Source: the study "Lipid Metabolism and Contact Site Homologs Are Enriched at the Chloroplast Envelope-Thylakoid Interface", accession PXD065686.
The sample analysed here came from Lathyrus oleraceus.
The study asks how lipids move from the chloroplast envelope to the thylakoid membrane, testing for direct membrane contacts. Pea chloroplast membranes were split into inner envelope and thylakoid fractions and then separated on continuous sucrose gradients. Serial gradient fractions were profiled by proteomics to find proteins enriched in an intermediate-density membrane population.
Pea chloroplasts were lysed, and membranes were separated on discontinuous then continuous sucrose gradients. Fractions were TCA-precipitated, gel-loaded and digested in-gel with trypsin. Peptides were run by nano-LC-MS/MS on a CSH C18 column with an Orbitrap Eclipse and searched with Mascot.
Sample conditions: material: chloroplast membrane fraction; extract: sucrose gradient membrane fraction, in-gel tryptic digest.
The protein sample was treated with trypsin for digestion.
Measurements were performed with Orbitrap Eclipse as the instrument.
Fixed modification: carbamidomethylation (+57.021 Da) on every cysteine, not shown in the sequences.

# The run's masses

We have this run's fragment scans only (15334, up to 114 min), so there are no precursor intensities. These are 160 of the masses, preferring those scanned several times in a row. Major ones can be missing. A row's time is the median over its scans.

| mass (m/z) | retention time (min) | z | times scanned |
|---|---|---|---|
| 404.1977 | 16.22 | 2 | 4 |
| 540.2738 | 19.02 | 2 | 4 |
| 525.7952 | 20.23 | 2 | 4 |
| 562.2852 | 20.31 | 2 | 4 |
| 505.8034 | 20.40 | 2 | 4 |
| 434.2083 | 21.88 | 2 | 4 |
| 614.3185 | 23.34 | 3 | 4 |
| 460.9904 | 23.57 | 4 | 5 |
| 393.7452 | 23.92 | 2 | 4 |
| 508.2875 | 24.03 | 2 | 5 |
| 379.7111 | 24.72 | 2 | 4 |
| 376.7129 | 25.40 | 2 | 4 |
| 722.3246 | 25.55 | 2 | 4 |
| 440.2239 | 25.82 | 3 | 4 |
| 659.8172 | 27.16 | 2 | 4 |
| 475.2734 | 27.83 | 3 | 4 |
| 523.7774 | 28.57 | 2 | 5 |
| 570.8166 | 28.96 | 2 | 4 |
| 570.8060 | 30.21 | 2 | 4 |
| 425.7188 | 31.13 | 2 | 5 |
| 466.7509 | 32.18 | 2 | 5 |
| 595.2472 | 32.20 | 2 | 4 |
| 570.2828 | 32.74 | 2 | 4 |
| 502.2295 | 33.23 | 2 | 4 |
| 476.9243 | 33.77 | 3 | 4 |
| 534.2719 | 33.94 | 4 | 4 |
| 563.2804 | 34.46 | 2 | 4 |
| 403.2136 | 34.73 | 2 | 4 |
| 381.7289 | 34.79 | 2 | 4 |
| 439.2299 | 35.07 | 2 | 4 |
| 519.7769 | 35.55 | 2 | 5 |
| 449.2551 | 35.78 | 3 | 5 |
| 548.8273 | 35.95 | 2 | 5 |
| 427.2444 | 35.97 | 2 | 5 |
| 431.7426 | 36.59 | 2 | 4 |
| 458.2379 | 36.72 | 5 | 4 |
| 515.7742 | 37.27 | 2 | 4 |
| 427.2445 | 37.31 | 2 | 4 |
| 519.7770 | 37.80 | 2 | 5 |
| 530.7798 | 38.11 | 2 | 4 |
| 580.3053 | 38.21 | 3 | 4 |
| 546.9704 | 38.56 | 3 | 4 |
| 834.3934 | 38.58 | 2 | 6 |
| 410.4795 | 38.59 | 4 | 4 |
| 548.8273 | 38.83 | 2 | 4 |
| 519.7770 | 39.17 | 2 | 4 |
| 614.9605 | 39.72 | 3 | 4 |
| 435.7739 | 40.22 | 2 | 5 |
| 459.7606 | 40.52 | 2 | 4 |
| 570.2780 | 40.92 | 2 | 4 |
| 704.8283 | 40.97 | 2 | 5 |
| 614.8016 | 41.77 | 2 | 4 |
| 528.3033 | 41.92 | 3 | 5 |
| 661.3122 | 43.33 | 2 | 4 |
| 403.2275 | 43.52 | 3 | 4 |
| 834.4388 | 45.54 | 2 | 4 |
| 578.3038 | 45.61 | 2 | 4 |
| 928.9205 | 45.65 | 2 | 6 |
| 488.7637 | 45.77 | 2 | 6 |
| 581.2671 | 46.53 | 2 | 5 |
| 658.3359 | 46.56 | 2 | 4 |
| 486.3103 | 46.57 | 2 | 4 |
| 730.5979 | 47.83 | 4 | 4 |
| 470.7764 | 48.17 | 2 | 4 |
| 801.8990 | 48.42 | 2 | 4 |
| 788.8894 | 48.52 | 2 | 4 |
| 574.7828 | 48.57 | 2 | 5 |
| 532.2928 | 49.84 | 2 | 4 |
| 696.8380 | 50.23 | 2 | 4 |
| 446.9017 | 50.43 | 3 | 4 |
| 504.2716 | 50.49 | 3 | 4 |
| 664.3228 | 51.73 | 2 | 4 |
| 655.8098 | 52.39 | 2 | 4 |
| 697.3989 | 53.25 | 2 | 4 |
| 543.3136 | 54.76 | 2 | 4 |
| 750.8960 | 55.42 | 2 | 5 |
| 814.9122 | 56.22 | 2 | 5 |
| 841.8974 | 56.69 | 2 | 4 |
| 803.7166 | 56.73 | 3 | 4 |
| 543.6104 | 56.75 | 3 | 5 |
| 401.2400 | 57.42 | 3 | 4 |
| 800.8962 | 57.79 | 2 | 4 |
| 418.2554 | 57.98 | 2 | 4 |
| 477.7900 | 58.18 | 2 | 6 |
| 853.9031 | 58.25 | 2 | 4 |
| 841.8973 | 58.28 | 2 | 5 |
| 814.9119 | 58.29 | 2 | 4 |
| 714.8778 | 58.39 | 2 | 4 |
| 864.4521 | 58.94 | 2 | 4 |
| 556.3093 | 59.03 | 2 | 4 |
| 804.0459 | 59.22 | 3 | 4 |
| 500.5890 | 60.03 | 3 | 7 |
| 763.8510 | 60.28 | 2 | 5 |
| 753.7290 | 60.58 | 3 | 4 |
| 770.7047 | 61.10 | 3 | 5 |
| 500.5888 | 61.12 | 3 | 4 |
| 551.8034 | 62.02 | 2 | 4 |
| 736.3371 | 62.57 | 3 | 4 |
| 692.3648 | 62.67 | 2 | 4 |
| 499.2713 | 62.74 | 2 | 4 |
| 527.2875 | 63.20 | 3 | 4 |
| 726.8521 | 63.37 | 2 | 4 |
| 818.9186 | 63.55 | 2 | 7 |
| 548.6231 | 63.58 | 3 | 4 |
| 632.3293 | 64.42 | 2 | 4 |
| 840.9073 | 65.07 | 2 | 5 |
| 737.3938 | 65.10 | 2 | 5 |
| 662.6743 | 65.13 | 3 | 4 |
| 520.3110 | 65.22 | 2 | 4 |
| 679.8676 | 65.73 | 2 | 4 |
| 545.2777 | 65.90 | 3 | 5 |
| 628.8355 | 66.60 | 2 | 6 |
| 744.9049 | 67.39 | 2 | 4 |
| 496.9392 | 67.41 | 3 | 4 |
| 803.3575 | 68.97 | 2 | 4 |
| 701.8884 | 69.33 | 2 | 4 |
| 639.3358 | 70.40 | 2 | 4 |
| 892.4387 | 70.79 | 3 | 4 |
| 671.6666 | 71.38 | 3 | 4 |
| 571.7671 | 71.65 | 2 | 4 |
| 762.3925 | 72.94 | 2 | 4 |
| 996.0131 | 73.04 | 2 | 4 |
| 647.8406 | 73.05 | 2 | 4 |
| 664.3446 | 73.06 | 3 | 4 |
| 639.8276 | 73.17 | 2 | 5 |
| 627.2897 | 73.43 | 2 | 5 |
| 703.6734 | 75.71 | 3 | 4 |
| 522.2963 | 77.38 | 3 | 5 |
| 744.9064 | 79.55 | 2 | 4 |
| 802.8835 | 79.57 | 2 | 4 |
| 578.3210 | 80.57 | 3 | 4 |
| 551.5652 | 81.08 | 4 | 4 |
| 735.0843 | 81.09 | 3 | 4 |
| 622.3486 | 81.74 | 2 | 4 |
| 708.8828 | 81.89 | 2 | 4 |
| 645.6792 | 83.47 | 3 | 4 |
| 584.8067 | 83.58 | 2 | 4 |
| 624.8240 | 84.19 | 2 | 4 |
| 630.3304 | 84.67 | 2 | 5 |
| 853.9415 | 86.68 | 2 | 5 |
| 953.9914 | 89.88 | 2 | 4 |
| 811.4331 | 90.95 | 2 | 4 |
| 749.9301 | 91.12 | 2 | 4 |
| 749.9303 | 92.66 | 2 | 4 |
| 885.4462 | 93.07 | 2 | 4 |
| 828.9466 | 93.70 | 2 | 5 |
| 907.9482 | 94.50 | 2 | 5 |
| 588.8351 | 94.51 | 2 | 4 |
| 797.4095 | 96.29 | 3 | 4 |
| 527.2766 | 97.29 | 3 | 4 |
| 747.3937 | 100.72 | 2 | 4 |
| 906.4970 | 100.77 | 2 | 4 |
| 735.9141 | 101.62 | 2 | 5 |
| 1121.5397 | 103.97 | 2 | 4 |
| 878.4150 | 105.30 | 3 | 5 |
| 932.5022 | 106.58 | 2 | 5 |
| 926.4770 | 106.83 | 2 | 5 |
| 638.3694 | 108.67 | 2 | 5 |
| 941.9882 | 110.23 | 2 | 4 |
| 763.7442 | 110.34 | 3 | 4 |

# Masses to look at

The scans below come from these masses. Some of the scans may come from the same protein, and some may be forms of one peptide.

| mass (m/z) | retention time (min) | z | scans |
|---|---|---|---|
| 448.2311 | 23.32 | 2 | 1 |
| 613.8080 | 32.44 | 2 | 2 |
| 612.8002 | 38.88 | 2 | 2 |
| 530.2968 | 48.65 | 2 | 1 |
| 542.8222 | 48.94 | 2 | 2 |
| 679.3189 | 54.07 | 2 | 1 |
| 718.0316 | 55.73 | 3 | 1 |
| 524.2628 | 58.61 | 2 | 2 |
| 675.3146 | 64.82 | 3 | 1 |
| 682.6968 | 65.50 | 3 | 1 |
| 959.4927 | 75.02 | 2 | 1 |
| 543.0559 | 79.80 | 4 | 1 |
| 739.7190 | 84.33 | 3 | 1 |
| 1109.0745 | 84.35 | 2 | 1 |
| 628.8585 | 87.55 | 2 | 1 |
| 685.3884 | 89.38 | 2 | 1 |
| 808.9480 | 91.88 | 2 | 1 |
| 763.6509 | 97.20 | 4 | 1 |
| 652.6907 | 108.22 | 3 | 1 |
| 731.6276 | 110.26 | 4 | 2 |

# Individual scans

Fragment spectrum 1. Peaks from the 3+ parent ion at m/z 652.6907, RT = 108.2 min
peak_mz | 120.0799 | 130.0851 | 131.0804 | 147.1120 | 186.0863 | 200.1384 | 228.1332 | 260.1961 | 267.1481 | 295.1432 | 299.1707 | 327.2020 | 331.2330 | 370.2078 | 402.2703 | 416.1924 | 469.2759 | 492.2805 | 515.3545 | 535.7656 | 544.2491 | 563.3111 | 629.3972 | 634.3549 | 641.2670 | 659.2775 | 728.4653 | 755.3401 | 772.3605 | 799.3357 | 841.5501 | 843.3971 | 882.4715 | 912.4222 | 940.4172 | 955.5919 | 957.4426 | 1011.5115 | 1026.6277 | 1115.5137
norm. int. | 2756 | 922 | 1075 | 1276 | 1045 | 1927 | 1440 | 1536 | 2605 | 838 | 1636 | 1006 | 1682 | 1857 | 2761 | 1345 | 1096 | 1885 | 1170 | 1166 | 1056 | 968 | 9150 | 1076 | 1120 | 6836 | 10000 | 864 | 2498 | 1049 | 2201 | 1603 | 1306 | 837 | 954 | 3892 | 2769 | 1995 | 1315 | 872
Call: GTPGFNGADLANLVNIAAIK
Certainty: 99%
Source protein: Ftsh-like protease (ftsh11, Q6A167)
Matched peaks:
728.4653  y7
629.3972  y6
955.5919  y9
402.2703  y4
120.0799  F immonium
841.5501  y8
370.2078  internal-NIAA
331.2330  y3
299.1707  internal-LAN
260.1961  y2
228.1332  a3
416.1924  internal-PGFN
1026.6277  y10
147.1120  y1
515.3545  y5
131.0804  a2
544.2491  internal-PGFNGA
799.3357  b9-H2O
186.0863  internal-AN
327.2020  internal-NLV
130.0851  y1-NH3
1115.5137  b12
295.1432  b4-H2O
912.4222  b10-H2O
Probably mixed in: FFETFAAPFTK (2+, m/z 653.33): y4 492.2805, y6 634.3549, y8 882.4715, y9 1011.5115

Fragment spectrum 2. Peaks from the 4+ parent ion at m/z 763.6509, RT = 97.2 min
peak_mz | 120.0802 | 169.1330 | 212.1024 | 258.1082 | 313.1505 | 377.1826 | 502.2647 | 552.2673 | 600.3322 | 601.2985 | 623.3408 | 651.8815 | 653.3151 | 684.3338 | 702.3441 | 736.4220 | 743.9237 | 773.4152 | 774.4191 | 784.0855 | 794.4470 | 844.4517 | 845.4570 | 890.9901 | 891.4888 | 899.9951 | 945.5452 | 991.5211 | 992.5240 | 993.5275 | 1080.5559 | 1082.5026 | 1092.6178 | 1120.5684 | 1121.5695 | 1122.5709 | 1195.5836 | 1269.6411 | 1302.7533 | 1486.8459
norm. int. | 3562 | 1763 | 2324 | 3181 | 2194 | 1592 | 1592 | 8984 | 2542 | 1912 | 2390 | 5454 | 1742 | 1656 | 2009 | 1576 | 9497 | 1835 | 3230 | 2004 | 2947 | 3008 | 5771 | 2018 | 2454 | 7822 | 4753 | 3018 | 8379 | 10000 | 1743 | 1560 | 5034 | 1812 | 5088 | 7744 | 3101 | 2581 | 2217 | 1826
Call: EAPVGFTPPELDPNTPSPIFGGSTGGLLRK
Certainty: 90%
Source protein: Photosystem I reaction center subunit II, chloroplastic (KIW84_046436, A0A9D4XR09)
Matched peaks:
743.9237  y15++
552.2673  internal-PPELD
899.9951  y18++
651.8815  y13++
1092.6178  y11
945.5452  y10
120.0802  F immonium
794.4470  y16++
600.3322  y18+++
891.4888  y18-NH3++
212.1024  internal-PN
1302.7533  y13
313.1505  internal-PNT
890.9901  y18-H2O++
702.3441  b7
784.0855  y23+++
601.2985  b6
1486.8459  y15
1120.5684  b11-H2O
684.3338  b7-H2O
502.2647  internal-PVGFT
Probably mixed in: ADAFEFADQILER (2+, m/z 762.87): b3 258.1082, y6 773.4152, y7 844.4517, y8 991.5211

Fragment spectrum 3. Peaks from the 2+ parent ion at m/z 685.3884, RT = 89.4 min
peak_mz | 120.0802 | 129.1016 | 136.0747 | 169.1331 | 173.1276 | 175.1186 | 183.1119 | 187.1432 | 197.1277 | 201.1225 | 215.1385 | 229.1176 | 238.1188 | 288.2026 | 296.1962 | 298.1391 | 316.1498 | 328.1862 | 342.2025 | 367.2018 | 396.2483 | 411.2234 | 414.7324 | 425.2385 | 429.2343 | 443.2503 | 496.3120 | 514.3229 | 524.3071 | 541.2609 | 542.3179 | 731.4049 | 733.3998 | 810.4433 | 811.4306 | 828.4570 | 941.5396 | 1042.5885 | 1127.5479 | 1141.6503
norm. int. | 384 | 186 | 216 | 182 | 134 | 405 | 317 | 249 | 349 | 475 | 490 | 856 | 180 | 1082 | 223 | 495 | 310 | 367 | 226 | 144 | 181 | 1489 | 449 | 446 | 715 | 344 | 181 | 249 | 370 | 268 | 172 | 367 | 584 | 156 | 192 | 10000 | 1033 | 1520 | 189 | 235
Call: LDVTLPSLQDIR
Certainty: 99%
Source protein: RCK N-terminal domain-containing protein (KIW84_063574, A0A9D4W978)
Matched peaks:
828.4570  y7
1042.5885  y9
411.2234  b4-H2O
288.2026  y2
941.5396  y8
229.1176  b2
429.2343  b4
298.1391  internal-DVT-H2O
215.1385  internal-TL
201.1225  a2
414.7324  y7++
175.1186  y1
524.3071  b5-H2O
328.1862  b3
731.4049  y6
197.1277  internal-TL-H2O
316.1498  internal-DVT
541.2609  internal-PSLQD
514.3229  a5
187.1432  internal-TL-CO
1141.6503  y10
811.4306  y7-NH3
542.3179  b5
810.4433  y7-H2O

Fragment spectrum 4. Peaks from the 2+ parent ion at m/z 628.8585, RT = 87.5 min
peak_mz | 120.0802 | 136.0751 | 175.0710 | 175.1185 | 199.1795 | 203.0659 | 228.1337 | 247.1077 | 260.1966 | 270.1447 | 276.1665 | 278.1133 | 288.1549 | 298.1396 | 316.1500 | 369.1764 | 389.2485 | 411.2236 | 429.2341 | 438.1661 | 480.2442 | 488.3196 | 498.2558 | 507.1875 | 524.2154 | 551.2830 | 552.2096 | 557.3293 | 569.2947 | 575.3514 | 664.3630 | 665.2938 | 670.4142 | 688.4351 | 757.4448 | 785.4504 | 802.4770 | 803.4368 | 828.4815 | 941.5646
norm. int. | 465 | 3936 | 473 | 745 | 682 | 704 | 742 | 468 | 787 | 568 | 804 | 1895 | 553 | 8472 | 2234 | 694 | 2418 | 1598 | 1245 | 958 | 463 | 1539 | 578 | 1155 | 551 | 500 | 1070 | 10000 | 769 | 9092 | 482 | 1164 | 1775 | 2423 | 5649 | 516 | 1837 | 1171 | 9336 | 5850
Call: DSILASIPAELK
Certainty: 99%
Source protein: Cytochrome P450 monooxygenase 37 (KIW84_044339, A0A9D5AVA3)
Matched peaks:
557.3293  y5
828.4815  y8
298.1396  b3-H2O
941.5646  y9
757.4448  y7
316.1500  b3
670.4142  y6
411.2236  b4-H2O
429.2341  b4
260.1966  y2
569.2947  b6-H2O
203.0659  b2
288.1549  a3
175.0710  a2

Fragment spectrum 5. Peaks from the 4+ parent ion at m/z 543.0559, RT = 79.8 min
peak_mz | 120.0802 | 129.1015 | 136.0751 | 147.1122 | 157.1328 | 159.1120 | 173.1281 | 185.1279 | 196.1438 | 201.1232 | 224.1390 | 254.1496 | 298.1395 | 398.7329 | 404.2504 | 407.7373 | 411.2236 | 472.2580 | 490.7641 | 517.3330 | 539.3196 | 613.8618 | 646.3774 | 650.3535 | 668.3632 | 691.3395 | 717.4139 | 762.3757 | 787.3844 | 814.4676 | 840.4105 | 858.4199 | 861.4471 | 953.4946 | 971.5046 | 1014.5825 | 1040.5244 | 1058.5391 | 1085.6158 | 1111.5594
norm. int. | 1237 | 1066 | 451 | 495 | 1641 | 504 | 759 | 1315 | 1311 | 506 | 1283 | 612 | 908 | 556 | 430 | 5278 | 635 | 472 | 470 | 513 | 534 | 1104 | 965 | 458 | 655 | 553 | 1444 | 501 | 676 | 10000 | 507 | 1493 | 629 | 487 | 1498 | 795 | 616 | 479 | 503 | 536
Call: IAVDEKDSILASIPAELKEK
Certainty: 99%
Source protein: Cytochrome P450 monooxygenase 37 (KIW84_044339, A0A9D5AVA3)
Matched peaks:
814.4676  y7
407.7373  y7++
157.1328  a2
971.5046  b9
858.4199  b8
717.4139  y6
185.1279  b2
129.1015  y1-H2O
646.3774  y5
298.1395  internal-PAE
1014.5825  y9
173.1281  internal-SI-CO
668.3632  internal-PAELKE
411.2236  internal-IPAE
398.7329  y7-H2O++
539.3196  internal-PAELK
517.3330  y4
840.4105  b8-H2O
201.1232  internal-SI
1085.6158  y10
147.1122  y1
953.4946  b9-H2O
472.2580  y17++++
404.2504  y3

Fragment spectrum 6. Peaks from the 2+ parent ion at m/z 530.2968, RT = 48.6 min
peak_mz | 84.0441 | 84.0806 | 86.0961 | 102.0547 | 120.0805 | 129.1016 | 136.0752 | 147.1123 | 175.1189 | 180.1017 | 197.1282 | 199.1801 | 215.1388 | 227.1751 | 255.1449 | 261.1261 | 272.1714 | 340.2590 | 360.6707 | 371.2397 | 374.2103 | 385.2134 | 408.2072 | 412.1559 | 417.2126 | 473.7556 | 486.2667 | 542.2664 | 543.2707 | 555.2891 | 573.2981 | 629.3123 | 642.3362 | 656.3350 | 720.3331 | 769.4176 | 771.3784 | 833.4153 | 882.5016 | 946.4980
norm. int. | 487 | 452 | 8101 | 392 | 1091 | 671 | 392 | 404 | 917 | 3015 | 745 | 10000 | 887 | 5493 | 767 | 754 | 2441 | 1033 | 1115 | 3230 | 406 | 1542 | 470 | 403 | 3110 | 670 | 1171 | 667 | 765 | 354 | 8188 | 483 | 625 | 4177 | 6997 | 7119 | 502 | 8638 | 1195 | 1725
Call: ILLM[+15.9949]SDVPR
Certainty: 99%
Source protein: RCK N-terminal domain-containing protein (KIW84_063574, A0A9D4W978)
Matched peaks:
199.1801  a2
833.4153  y7
573.2981  y5
86.0961  L/I immonium
769.4176  y7-CH4SO
720.3331  y6
227.1751  b2
656.3350  y6-CH4SO
371.2397  y3
417.2126  y7++
272.1714  y2
946.4980  y8
385.2134  y7-CH4SO++
882.5016  y8-CH4SO
486.2667  y4
360.6707  y6++
340.2590  b3
175.1189  y1
255.1449  y2-NH3
261.1261  internal-LM[+15.9949]
197.1282  internal-VP
473.7556  y8++
408.2072  y7-H2O++
374.2103  internal-LLM[+15.9949]
555.2891  y5-H2O

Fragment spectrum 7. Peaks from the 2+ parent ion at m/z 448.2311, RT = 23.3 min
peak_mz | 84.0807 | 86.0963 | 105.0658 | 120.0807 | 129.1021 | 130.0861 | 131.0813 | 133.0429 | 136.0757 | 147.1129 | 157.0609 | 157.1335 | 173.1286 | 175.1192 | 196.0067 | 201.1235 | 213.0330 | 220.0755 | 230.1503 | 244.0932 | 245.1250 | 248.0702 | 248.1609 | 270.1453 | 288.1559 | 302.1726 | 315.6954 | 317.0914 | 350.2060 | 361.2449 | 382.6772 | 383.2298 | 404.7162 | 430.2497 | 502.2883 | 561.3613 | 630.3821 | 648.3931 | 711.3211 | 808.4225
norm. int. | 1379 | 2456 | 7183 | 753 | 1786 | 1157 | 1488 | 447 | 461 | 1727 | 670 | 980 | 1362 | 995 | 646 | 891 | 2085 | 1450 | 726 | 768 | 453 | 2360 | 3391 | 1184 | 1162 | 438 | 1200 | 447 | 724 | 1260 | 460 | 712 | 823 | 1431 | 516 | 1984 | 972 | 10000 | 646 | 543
Call: SCSLSLTK
Certainty: 99%
Source protein: RCK N-terminal domain-containing protein (KIW84_063574, A0A9D4W978)
Matched peaks:
648.3931  y6
248.1609  y2
86.0963  L/I immonium
248.0702  b2
561.3613  y5
129.1021  y1-H2O
147.1129  y1
220.0755  a2
84.0807  K-NH3 immonium
173.1286  internal-SL-CO
361.2449  y3
315.6954  y6-H2O++
270.1453  internal-SLS-H2O
288.1559  internal-SLS
130.0861  y1-NH3
630.3821  y6-H2O
201.1235  internal-SL
404.7162  y7++
230.1503  y2-H2O
808.4225  y7
317.0914  b3-H2O
133.0429  C(cam) immonium
302.1726  internal-SLT

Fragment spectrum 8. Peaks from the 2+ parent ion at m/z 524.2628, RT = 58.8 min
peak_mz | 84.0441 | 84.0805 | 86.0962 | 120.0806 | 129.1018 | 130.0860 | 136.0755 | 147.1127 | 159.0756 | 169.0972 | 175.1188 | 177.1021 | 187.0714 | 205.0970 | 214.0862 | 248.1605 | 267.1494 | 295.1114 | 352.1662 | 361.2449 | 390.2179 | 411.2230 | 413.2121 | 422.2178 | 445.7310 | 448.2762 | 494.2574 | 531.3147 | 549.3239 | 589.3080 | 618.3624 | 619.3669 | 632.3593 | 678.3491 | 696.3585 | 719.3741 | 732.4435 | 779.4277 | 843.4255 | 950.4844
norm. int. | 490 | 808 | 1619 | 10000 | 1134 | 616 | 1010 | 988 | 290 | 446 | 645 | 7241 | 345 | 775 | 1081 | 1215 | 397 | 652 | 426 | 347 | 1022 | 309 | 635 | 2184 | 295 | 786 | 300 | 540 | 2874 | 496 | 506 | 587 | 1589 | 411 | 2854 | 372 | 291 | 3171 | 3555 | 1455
Call: GFFM[+15.9949]TSLTK
Certainty: 99%
Source protein: CAAX prenyl protease 2/Lysostaphin resistance protein A-like domain-containing protein (KIW84_043986, A0A9D4XGP5)
Matched peaks:
120.0806  F immonium
177.1021  a2
843.4255  y7
779.4277  y7-CH4SO
549.3239  y5
696.3585  y6
422.2178  y7++
86.0962  L/I immonium
632.3593  y6-CH4SO
248.1605  y2
129.1018  y1-H2O
390.2179  y7-CH4SO++
147.1127  y1
84.0805  K-NH3 immonium
448.2762  y4
205.0970  b2
295.1114  internal-FM[+15.9949]
413.2121  y7-H2O++
130.0860  y1-NH3
531.3147  y5-H2O
352.1662  b3
678.3491  y6-H2O
361.2449  y3

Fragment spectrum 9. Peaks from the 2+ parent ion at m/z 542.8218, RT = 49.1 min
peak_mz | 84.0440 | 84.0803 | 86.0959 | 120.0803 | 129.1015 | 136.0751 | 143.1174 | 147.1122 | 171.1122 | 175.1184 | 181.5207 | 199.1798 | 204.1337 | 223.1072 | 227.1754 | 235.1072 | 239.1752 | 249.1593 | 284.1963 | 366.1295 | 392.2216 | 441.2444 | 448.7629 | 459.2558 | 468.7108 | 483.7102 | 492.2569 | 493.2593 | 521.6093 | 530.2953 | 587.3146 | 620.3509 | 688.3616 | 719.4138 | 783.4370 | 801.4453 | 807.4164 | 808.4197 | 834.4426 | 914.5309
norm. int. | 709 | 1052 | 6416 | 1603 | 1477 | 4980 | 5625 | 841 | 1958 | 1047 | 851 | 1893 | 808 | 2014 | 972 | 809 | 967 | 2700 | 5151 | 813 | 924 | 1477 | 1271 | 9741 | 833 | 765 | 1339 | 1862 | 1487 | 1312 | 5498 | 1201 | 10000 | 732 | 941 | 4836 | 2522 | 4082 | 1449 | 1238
Call: GILLTGAPGTGK
Certainty: 99%
Source protein: Ftsh-like protease (ftsh11, Q6A167)
Matched peaks:
688.3616  y8
459.2558  y5
86.0959  L/I immonium
143.1174  a2
587.3146  y7
284.1963  b3
801.4453  y9
171.1122  b2
199.1798  internal-IL-CO
129.1015  y1-H2O
441.2444  y5-H2O
530.2953  y6
448.7629  y10-H2O++
914.5309  y10
84.0803  K-NH3 immonium
227.1754  internal-IL
783.4370  y9-H2O
392.2216  y9-H2O++
147.1122  y1
204.1337  y2

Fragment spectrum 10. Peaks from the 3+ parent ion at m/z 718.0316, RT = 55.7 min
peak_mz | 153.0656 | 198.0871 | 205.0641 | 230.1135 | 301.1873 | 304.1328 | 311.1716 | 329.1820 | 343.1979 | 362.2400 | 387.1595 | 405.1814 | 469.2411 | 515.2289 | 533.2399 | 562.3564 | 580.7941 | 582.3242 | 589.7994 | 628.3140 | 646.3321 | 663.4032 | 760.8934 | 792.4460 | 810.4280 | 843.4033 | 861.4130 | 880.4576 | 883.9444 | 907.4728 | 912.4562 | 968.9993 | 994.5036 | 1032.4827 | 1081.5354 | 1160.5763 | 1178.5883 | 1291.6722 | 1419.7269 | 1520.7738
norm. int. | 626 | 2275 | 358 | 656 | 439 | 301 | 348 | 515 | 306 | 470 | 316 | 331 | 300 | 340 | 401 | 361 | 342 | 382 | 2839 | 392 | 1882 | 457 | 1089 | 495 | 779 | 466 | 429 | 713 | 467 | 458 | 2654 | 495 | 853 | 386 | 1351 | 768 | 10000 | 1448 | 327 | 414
Call: GSALGM[+15.9949]VTQLPSSDETSISKK
Certainty: 99%
Source protein: Ftsh-like protease (ftsh11, Q6A167)
Matched peaks:
1178.5883  y11
589.7994  y11++
912.4562  y17++
198.0871  b3-H2O
646.3321  y18+++
1291.6722  y12
1081.5354  y10
760.8934  y14++
994.5036  y9
810.4280  y15++
1160.5763  y11-H2O
880.4576  y17-CH4SO++
230.1135  internal-TQ
329.1820  b4
968.9993  y18++
792.4460  y7
362.2400  y3
883.9444  y16++
843.4033  b9-H2O
907.4728  y8
663.4032  y6
301.1873  a4
861.4130  b9
1520.7738  y14
533.2399  b6
562.3564  y5
205.0641  internal-GM[+15.9949]
311.1716  b4-H2O
580.7941  y11-H2O++
515.2289  b6-H2O
405.1814  internal-GM[+15.9949]VT
1419.7269  y13
343.1979  internal-TQL
304.1328  internal-GM[+15.9949]V
469.2411  b6-CH4SO

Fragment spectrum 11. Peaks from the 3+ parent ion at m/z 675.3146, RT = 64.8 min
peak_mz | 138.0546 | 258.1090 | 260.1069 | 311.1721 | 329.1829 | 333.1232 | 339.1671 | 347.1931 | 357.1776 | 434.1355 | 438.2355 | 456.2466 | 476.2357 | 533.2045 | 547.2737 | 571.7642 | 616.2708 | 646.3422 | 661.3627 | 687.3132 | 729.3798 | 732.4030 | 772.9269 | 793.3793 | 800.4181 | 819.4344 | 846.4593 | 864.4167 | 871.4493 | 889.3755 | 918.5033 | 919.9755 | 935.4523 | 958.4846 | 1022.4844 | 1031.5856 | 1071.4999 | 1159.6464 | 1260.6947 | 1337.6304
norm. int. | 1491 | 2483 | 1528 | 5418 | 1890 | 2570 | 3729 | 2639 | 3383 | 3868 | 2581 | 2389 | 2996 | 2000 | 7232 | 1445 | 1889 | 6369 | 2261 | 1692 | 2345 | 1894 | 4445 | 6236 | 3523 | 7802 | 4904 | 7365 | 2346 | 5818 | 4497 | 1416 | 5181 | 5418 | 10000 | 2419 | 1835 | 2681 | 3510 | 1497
Call: EGAVVCASDISAAM[+15.9949]VAEAEK
Certainty: 99%
Source protein: Magnesium-protoporphyrin IX methyltransferase C-terminal domain-containing protein (KIW84_071032, A0A9D4VH96)
Matched peaks:
1022.4844  y10
864.4167  y8
547.2737  y5
646.3422  y6
793.3793  y7
889.3755  b9
958.4846  y10-CH4SO
935.4523  y9
434.1355  internal-CASD
339.1671  b4-H2O
800.4181  y8-CH4SO
357.1776  b4
476.2357  y4
347.1931  y3
438.2355  b5-H2O
258.1090  b3
456.2466  b5
871.4493  y9-CH4SO
729.3798  y7-CH4SO
329.1829  y3-H2O
687.3132  b7
260.1069  internal-VC
1337.6304  y13
Probably mixed in: NAM[+15.9949]FGGAVTGALVSAASNNKK (3+, m/z 675.35): b3 333.1232, y6 661.3627, y7 732.4030, y8 819.4344, y9 918.5033, y10 1031.5856, y12 1159.6464, y13 1260.6947

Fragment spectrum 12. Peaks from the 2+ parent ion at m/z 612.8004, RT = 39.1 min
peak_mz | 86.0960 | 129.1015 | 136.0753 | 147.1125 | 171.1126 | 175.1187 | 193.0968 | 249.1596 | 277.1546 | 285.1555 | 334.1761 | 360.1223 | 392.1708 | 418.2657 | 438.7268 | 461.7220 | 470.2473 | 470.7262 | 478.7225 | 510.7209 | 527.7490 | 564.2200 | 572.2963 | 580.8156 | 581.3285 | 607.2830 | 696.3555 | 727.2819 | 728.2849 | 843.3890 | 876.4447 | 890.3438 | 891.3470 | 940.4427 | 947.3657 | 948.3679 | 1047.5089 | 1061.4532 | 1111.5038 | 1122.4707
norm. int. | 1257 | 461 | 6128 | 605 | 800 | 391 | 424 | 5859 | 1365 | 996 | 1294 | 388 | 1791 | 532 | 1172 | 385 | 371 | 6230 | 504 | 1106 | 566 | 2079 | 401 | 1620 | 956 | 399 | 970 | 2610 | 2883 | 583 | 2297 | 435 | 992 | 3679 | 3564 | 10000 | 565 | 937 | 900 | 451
Call: IGNPM[+15.9949]DYGTLK
Certainty: 99%
Source protein: RCK N-terminal domain-containing protein (KIW84_063574, A0A9D4W978)
Matched peaks:
948.3679  b9-NH3
470.7262  y8++
136.0753  Y immonium
940.4427  y8
876.4447  y8-CH4SO
86.0960  L/I immonium
438.7268  y8-CH4SO++
285.1555  b3
696.3555  y6
581.3285  y5
1061.4532  b10-NH3
1111.5038  y10
171.1126  b2
147.1125  y1
843.3890  y7
527.7490  y9++
1047.5089  y10-CH4SO
418.2657  y4
129.1015  y1-H2O
360.1223  internal-PM[+15.9949]D
461.7220  y8-H2O++

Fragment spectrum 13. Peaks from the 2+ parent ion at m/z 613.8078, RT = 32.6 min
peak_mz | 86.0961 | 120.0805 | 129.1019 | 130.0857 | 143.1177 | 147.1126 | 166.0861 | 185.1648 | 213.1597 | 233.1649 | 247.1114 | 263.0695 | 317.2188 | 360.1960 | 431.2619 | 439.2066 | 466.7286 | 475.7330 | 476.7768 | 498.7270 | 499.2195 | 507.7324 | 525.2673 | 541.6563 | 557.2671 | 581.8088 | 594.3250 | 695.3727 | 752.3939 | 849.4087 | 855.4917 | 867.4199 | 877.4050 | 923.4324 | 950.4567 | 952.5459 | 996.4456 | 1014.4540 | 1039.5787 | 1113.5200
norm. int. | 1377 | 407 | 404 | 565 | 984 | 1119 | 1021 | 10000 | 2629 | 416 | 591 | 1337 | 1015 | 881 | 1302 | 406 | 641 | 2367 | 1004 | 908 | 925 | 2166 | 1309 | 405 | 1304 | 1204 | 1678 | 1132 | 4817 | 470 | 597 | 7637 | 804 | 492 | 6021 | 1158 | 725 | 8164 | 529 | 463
Call: LVM[+15.9949]DGTYNGIK
Certainty: 99%
Source protein: Cytochrome P450 monooxygenase 37 (KIW84_044339, A0A9D5AVA3)
Matched peaks:
185.1648  a2
1014.4540  y9
867.4199  y8
950.4567  y9-CH4SO
752.3939  y7
213.1597  b2
475.7330  y9-CH4SO++
507.7324  y9++
594.3250  y5
86.0961  L/I immonium
263.0695  internal-M[+15.9949]D
525.2673  y10-CH4SO++
557.2671  y10++
431.2619  y4
581.8088  parent-CH4SO++
695.3727  y6
147.1126  y1
317.2188  y3
499.2195  y9-NH3++
498.7270  y9-H2O++
360.1960  b3
996.4456  y9-H2O
247.1114  internal-VM[+15.9949]
130.0857  y1-NH3
849.4087  y8-H2O
1113.5200  y10
129.1019  y1-H2O

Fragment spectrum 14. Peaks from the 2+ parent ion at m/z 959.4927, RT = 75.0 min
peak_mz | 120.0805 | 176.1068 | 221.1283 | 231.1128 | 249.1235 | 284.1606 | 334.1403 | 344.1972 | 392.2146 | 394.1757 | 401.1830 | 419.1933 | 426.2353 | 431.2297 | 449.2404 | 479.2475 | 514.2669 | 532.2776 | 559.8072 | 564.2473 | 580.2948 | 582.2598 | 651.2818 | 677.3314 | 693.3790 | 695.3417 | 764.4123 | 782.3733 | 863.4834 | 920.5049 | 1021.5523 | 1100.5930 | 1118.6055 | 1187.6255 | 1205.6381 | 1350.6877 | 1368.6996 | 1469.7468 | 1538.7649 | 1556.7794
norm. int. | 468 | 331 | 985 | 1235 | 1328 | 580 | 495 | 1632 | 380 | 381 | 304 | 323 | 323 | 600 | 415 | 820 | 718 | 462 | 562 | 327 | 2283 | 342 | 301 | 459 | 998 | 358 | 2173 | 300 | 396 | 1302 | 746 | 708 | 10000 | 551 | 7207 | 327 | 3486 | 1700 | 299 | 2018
Call: FTISTYSPTGVAITSSGTK
Certainty: 99%
Source protein: Outer plastidial membrane protein porin (POR1, P42054)
Matched peaks:
1118.6055  y12
1205.6381  y13
1368.6996  y14
580.2948  y6
764.4123  y8
1556.7794  y16
1469.7468  y15
344.1972  b3-H2O
249.1235  b2
920.5049  y10
231.1128  b2-H2O
693.3790  y7
221.1283  a2
479.2475  y5
1021.5523  y11
1100.5930  y12-H2O
431.2297  b4-H2O
559.8072  y12++
1187.6255  y13-H2O
120.0805  F immonium
532.2776  b5-H2O
449.2404  b4
863.4834  y9
392.2146  y4
695.3417  b6-H2O
1350.6877  y14-H2O
426.2353  internal-PTGVA
782.3733  b7-H2O
1538.7649  y16-H2O

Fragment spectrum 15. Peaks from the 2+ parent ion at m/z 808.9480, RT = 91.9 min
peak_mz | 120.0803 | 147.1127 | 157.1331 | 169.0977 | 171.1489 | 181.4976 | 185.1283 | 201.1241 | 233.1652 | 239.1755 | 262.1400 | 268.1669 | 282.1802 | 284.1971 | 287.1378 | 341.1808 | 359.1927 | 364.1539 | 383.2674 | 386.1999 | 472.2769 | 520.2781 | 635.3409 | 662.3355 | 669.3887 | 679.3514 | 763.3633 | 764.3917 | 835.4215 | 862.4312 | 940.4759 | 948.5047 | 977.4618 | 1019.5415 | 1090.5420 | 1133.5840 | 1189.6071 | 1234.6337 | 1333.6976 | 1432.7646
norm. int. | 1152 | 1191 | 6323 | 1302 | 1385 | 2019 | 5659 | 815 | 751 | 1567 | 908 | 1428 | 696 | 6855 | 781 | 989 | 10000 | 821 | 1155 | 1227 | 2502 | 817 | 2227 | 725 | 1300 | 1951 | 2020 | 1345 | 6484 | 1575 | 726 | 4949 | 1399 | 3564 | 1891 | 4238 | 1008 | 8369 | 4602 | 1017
Call: ALVVTNAIAEYLPDK
Certainty: 99%
Source protein: Ftsh-like protease (ftsh11, Q6A167)
Matched peaks:
359.1927  y3
1234.6337  y11
284.1971  b3
835.4215  y7
157.1331  a2
185.1283  b2
948.5047  y8
1333.6976  y12
1133.5840  y10
1019.5415  y9
472.2769  y4
635.3409  y5
669.3887  b7
147.1127  y1
383.2674  b4
1432.7646  y13
341.1808  y3-H2O
262.1400  y2
201.1241  internal-VT
287.1378  internal-TNA
Probably mixed in: IFPAVLDVENPEFK (2+, m/z 809.43): y4 520.2781, y6 763.3633, y7 862.4312, y8 977.4618, y9 1090.5420, y10 1189.6071

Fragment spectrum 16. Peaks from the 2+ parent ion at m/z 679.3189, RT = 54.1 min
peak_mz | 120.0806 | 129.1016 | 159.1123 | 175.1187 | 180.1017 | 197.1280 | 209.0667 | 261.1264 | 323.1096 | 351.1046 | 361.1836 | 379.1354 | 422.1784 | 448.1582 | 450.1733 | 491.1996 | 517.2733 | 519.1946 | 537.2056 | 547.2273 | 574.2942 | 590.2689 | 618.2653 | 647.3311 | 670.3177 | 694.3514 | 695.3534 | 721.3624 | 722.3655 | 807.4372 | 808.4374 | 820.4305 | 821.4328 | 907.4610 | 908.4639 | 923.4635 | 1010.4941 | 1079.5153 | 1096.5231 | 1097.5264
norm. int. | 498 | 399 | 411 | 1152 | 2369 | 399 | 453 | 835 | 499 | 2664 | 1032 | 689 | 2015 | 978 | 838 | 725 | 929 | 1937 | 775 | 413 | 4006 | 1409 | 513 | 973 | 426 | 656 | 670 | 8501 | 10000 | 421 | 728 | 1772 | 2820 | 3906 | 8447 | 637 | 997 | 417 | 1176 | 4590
Call: none found

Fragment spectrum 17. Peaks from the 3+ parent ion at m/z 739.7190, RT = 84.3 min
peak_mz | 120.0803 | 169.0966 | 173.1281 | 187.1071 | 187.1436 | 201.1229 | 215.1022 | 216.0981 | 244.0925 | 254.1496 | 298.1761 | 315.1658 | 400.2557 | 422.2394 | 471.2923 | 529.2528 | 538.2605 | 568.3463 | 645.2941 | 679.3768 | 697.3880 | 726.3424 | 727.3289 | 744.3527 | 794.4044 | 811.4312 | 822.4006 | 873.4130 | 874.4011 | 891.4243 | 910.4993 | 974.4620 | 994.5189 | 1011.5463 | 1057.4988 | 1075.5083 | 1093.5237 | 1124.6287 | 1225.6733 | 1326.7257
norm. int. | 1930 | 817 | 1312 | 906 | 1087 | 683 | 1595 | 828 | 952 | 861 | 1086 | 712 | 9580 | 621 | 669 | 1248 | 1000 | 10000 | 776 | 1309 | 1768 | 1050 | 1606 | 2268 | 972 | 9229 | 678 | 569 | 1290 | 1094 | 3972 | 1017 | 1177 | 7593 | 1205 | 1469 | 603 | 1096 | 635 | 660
Call: VDTNSNLFTTITVNEPAPGVK
Certainty: 99%
Source protein: Outer plastidial membrane protein porin (POR1, P42054)
Matched peaks:
568.3463  y6
400.2557  y4
811.4312  y8
1011.5463  y10
910.4993  y9
744.3527  b7
120.0803  F immonium
697.3880  y7
727.3289  b7-NH3
215.1022  b2
1075.5083  b10-H2O
173.1281  internal-TV-CO
679.3768  y7-H2O
874.4011  b8-NH3
994.5189  y10-NH3
1124.6287  y11
891.4243  b8
726.3424  b7-H2O
974.4620  b9-H2O
794.4044  y8-NH3
244.0925  internal-NE
187.1071  a2
254.1496  internal-PGV
216.0981  internal-TN
169.0966  internal-PA
315.1658  internal-SNL
201.1229  internal-TV
471.2923  y5
1326.7257  y13
1225.6733  y12
422.2394  internal-PAPGV
1093.5237  b10
873.4130  b8-H2O

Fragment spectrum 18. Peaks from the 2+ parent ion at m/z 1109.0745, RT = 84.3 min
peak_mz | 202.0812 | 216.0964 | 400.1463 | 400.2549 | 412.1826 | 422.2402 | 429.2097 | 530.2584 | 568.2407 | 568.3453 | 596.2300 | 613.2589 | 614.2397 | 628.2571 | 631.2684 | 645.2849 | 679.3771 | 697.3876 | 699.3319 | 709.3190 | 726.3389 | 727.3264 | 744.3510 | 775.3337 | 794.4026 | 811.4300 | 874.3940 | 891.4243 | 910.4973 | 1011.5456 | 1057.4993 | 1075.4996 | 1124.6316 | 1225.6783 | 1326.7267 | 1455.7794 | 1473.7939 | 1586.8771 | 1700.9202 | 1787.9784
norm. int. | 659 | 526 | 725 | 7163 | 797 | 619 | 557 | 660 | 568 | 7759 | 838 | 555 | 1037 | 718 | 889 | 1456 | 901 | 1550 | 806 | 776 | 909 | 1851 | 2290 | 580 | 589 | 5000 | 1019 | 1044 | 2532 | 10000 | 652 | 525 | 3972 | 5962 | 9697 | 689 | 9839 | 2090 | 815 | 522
The same neutral mass as scan 17, in a different charge state and at about the same time. The peaks in common include that scan's y6, y7, y8, y9, y10, y11, y12 and y13.
Call: VDTNSNLFTTITVNEPAPGVK
Certainty: 99%
Source protein: Outer plastidial membrane protein porin (POR1, P42054)
Matched peaks:
1011.5456  y10
1473.7939  y14
1326.7267  y13
568.3453  y6
400.2549  y4
1225.6783  y12
811.4300  y8
1124.6316  y11
910.4973  y9
744.3510  b7
1586.8771  y15
727.3264  b7-NH3
697.3876  y7
891.4243  b8
614.2397  b6-NH3
874.3940  b8-NH3
726.3389  b7-H2O
679.3771  y7-H2O
631.2684  b6
1700.9202  y16
412.1826  b4-H2O
1455.7794  y14-H2O
202.0812  internal-NS
422.2402  internal-PAPGV
794.4026  y8-NH3
429.2097  internal-NSNL
613.2589  b6-H2O
216.0964  internal-TN
1075.4996  b10-H2O

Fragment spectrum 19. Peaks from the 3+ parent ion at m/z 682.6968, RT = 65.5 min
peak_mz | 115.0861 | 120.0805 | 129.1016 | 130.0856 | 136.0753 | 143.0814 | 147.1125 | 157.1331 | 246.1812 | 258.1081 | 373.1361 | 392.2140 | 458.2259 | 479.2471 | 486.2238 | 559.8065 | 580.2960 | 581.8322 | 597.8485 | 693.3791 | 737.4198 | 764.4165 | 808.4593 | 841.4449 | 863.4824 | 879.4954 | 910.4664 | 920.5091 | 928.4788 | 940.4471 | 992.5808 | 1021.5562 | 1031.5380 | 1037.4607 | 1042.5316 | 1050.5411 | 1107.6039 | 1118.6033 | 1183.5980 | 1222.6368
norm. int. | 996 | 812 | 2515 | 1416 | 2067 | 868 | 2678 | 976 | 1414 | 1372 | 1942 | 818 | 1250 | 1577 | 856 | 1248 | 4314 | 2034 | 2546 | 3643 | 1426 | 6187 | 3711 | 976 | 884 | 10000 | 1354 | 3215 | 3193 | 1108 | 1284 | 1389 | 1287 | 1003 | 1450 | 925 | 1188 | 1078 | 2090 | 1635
Relative to scan 14, the neutral mass is about 128.10 Da heavier. The peaks in common include that scan's y6, y7, y8, y9, y10, y11, y12 and y12++.
Call: KFTISTYSPTGVAITSSGTK
Certainty: 99%
Source protein: Outer plastidial membrane protein porin (POR1, P42054)
Matched peaks:
764.4165  y8
580.2960  y6
693.3791  y7
920.5091  y10
928.4788  b8
147.1125  y1
129.1016  y1-H2O
1183.5980  b11
136.0753  Y immonium
479.2471  y5
130.0856  y1-NH3
1021.5562  y11
910.4664  b8-H2O
559.8065  y12++
1118.6033  y12
841.4449  b7
863.4824  y9
392.2140  y4
120.0805  F immonium

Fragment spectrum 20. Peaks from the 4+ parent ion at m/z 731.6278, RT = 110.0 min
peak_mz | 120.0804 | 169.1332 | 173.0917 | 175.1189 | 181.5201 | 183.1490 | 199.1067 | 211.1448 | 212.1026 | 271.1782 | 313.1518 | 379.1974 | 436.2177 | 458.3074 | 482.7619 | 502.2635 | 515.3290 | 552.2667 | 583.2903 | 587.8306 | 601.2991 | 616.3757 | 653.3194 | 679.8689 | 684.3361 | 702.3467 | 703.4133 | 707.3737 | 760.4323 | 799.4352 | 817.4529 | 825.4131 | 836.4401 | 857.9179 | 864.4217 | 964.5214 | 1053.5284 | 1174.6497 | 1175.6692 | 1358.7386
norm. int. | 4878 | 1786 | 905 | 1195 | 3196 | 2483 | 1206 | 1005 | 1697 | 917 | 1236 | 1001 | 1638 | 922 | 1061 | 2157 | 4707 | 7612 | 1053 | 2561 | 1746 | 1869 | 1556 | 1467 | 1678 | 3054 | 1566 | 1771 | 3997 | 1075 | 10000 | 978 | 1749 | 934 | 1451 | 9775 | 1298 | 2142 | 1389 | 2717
Against scan 2, the neutral mass is about 128.09 Da lighter. Shared peaks include scan 2's b6 and b7. Moved by the same mass, divided by the ion's charge: that scan's y10 to 817.4529 (y9 here), y11 to 964.5214 (y10 here), y13 to 1174.6497 (y12 here), y13++ to 587.8306 (y12++ here), y15 to 1358.7386 (y14 here).
Call: EAPVGFTPPELDPNTPSPIFGGSTGGLLR
Certainty: 90%
Source protein: Photosystem I reaction center subunit II, chloroplastic (KIW84_046436, A0A9D4XR09)
Matched peaks:
817.4529  y9
964.5214  y10
552.2667  internal-PPELD
120.0804  F immonium
515.3290  y5
760.4323  y8
702.3467  b7
1358.7386  y14
587.8306  y12++
183.1490  internal-PI-CO
502.2635  internal-PVGFT
1174.6497  y12
616.3757  y6
601.2991  b6
212.1026  internal-PN
684.3361  b7-H2O
436.2177  b5-H2O
703.4133  y7
679.8689  y14++
313.1518  internal-PNT
199.1067  internal-TP
175.1189  y1
799.4352  y9-H2O
482.7619  y10++
583.2903  b6-H2O
211.1448  internal-PI
379.1974  b4-H2O
458.3074  y4
271.1782  y2-NH3
173.0917  a2

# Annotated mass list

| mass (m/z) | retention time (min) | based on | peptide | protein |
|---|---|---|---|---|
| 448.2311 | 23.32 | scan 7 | SCSLSLTK | RCK N-terminal domain-containing protein (A0A9D4W978) |
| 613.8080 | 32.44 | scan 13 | LVM[+15.9949]DGTYNGIK | Cytochrome P450 monooxygenase 37 (A0A9D5AVA3) |
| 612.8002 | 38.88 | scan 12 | IGNPM[+15.9949]DYGTLK | RCK N-terminal domain-containing protein (A0A9D4W978) |
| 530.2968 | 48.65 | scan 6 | ILLM[+15.9949]SDVPR | RCK N-terminal domain-containing protein (A0A9D4W978) |
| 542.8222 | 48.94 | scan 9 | GILLTGAPGTGK | ftsh11 |
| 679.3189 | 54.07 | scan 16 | unassigned | - |
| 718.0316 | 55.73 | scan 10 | GSALGM[+15.9949]VTQLPSSDETSISKK | ftsh11 |
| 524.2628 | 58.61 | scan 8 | GFFM[+15.9949]TSLTK | CAAX prenyl protease 2/Lysostaphin resistance protein A-like domain-containing protein (A0A9D4XGP5) |
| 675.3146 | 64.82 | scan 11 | EGAVVCASDISAAM[+15.9949]VAEAEK | Magnesium-protoporphyrin IX methyltransferase C-terminal domain-containing protein (A0A9D4VH96) |
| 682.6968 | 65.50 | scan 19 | KFTISTYSPTGVAITSSGTK | POR1 |
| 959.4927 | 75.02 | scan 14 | FTISTYSPTGVAITSSGTK | POR1 |
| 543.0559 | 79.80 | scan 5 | IAVDEKDSILASIPAELKEK | Cytochrome P450 monooxygenase 37 (A0A9D5AVA3) |
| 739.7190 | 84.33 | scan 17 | VDTNSNLFTTITVNEPAPGVK | POR1 |
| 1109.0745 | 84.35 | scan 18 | VDTNSNLFTTITVNEPAPGVK | POR1 |
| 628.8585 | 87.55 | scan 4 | DSILASIPAELK | Cytochrome P450 monooxygenase 37 (A0A9D5AVA3) |
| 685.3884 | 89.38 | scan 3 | LDVTLPSLQDIR | RCK N-terminal domain-containing protein (A0A9D4W978) |
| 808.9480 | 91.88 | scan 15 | ALVVTNAIAEYLPDK | ftsh11 |
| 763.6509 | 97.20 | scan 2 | EAPVGFTPPELDPNTPSPIFGGSTGGLLRK | Photosystem I reaction center subunit II, chloroplastic (A0A9D4XR09) |
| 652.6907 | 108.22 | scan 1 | GTPGFNGADLANLVNIAAIK | ftsh11 |
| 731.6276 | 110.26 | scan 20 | EAPVGFTPPELDPNTPSPIFGGSTGGLLR | Photosystem I reaction center subunit II, chloroplastic (A0A9D4XR09) |

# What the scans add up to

- Scans 1, 9, 10 and 15: 4 peptides of Ftsh-like protease (ftsh11, Q6A167). These scans cover residues 208-222, 375-386, 536-555 and 624-644 of its 786 residues.
- Scans 2 and 20: 2 peptides of Photosystem I reaction center subunit II, chloroplastic (KIW84_046436, A0A9D4XR09). These scans cover residues 60-89 of its 220 residues.
- Scans 3, 6, 7 and 12: 4 peptides of RCK N-terminal domain-containing protein (KIW84_063574, A0A9D4W978). These scans cover residues 159-170, 328-336, 359-366 and 650-660 of its 850 residues.
- Scans 4, 5 and 13: 3 peptides of Cytochrome P450 monooxygenase 37 (KIW84_044339, A0A9D5AVA3). These scans cover residues 154-173 and 289-299 of its 436 residues.
- Scans 14, 17, 18 and 19: 3 peptides of Outer plastidial membrane protein porin (POR1, P42054). These scans cover residues 28-47 and 71-91 of its 276 residues.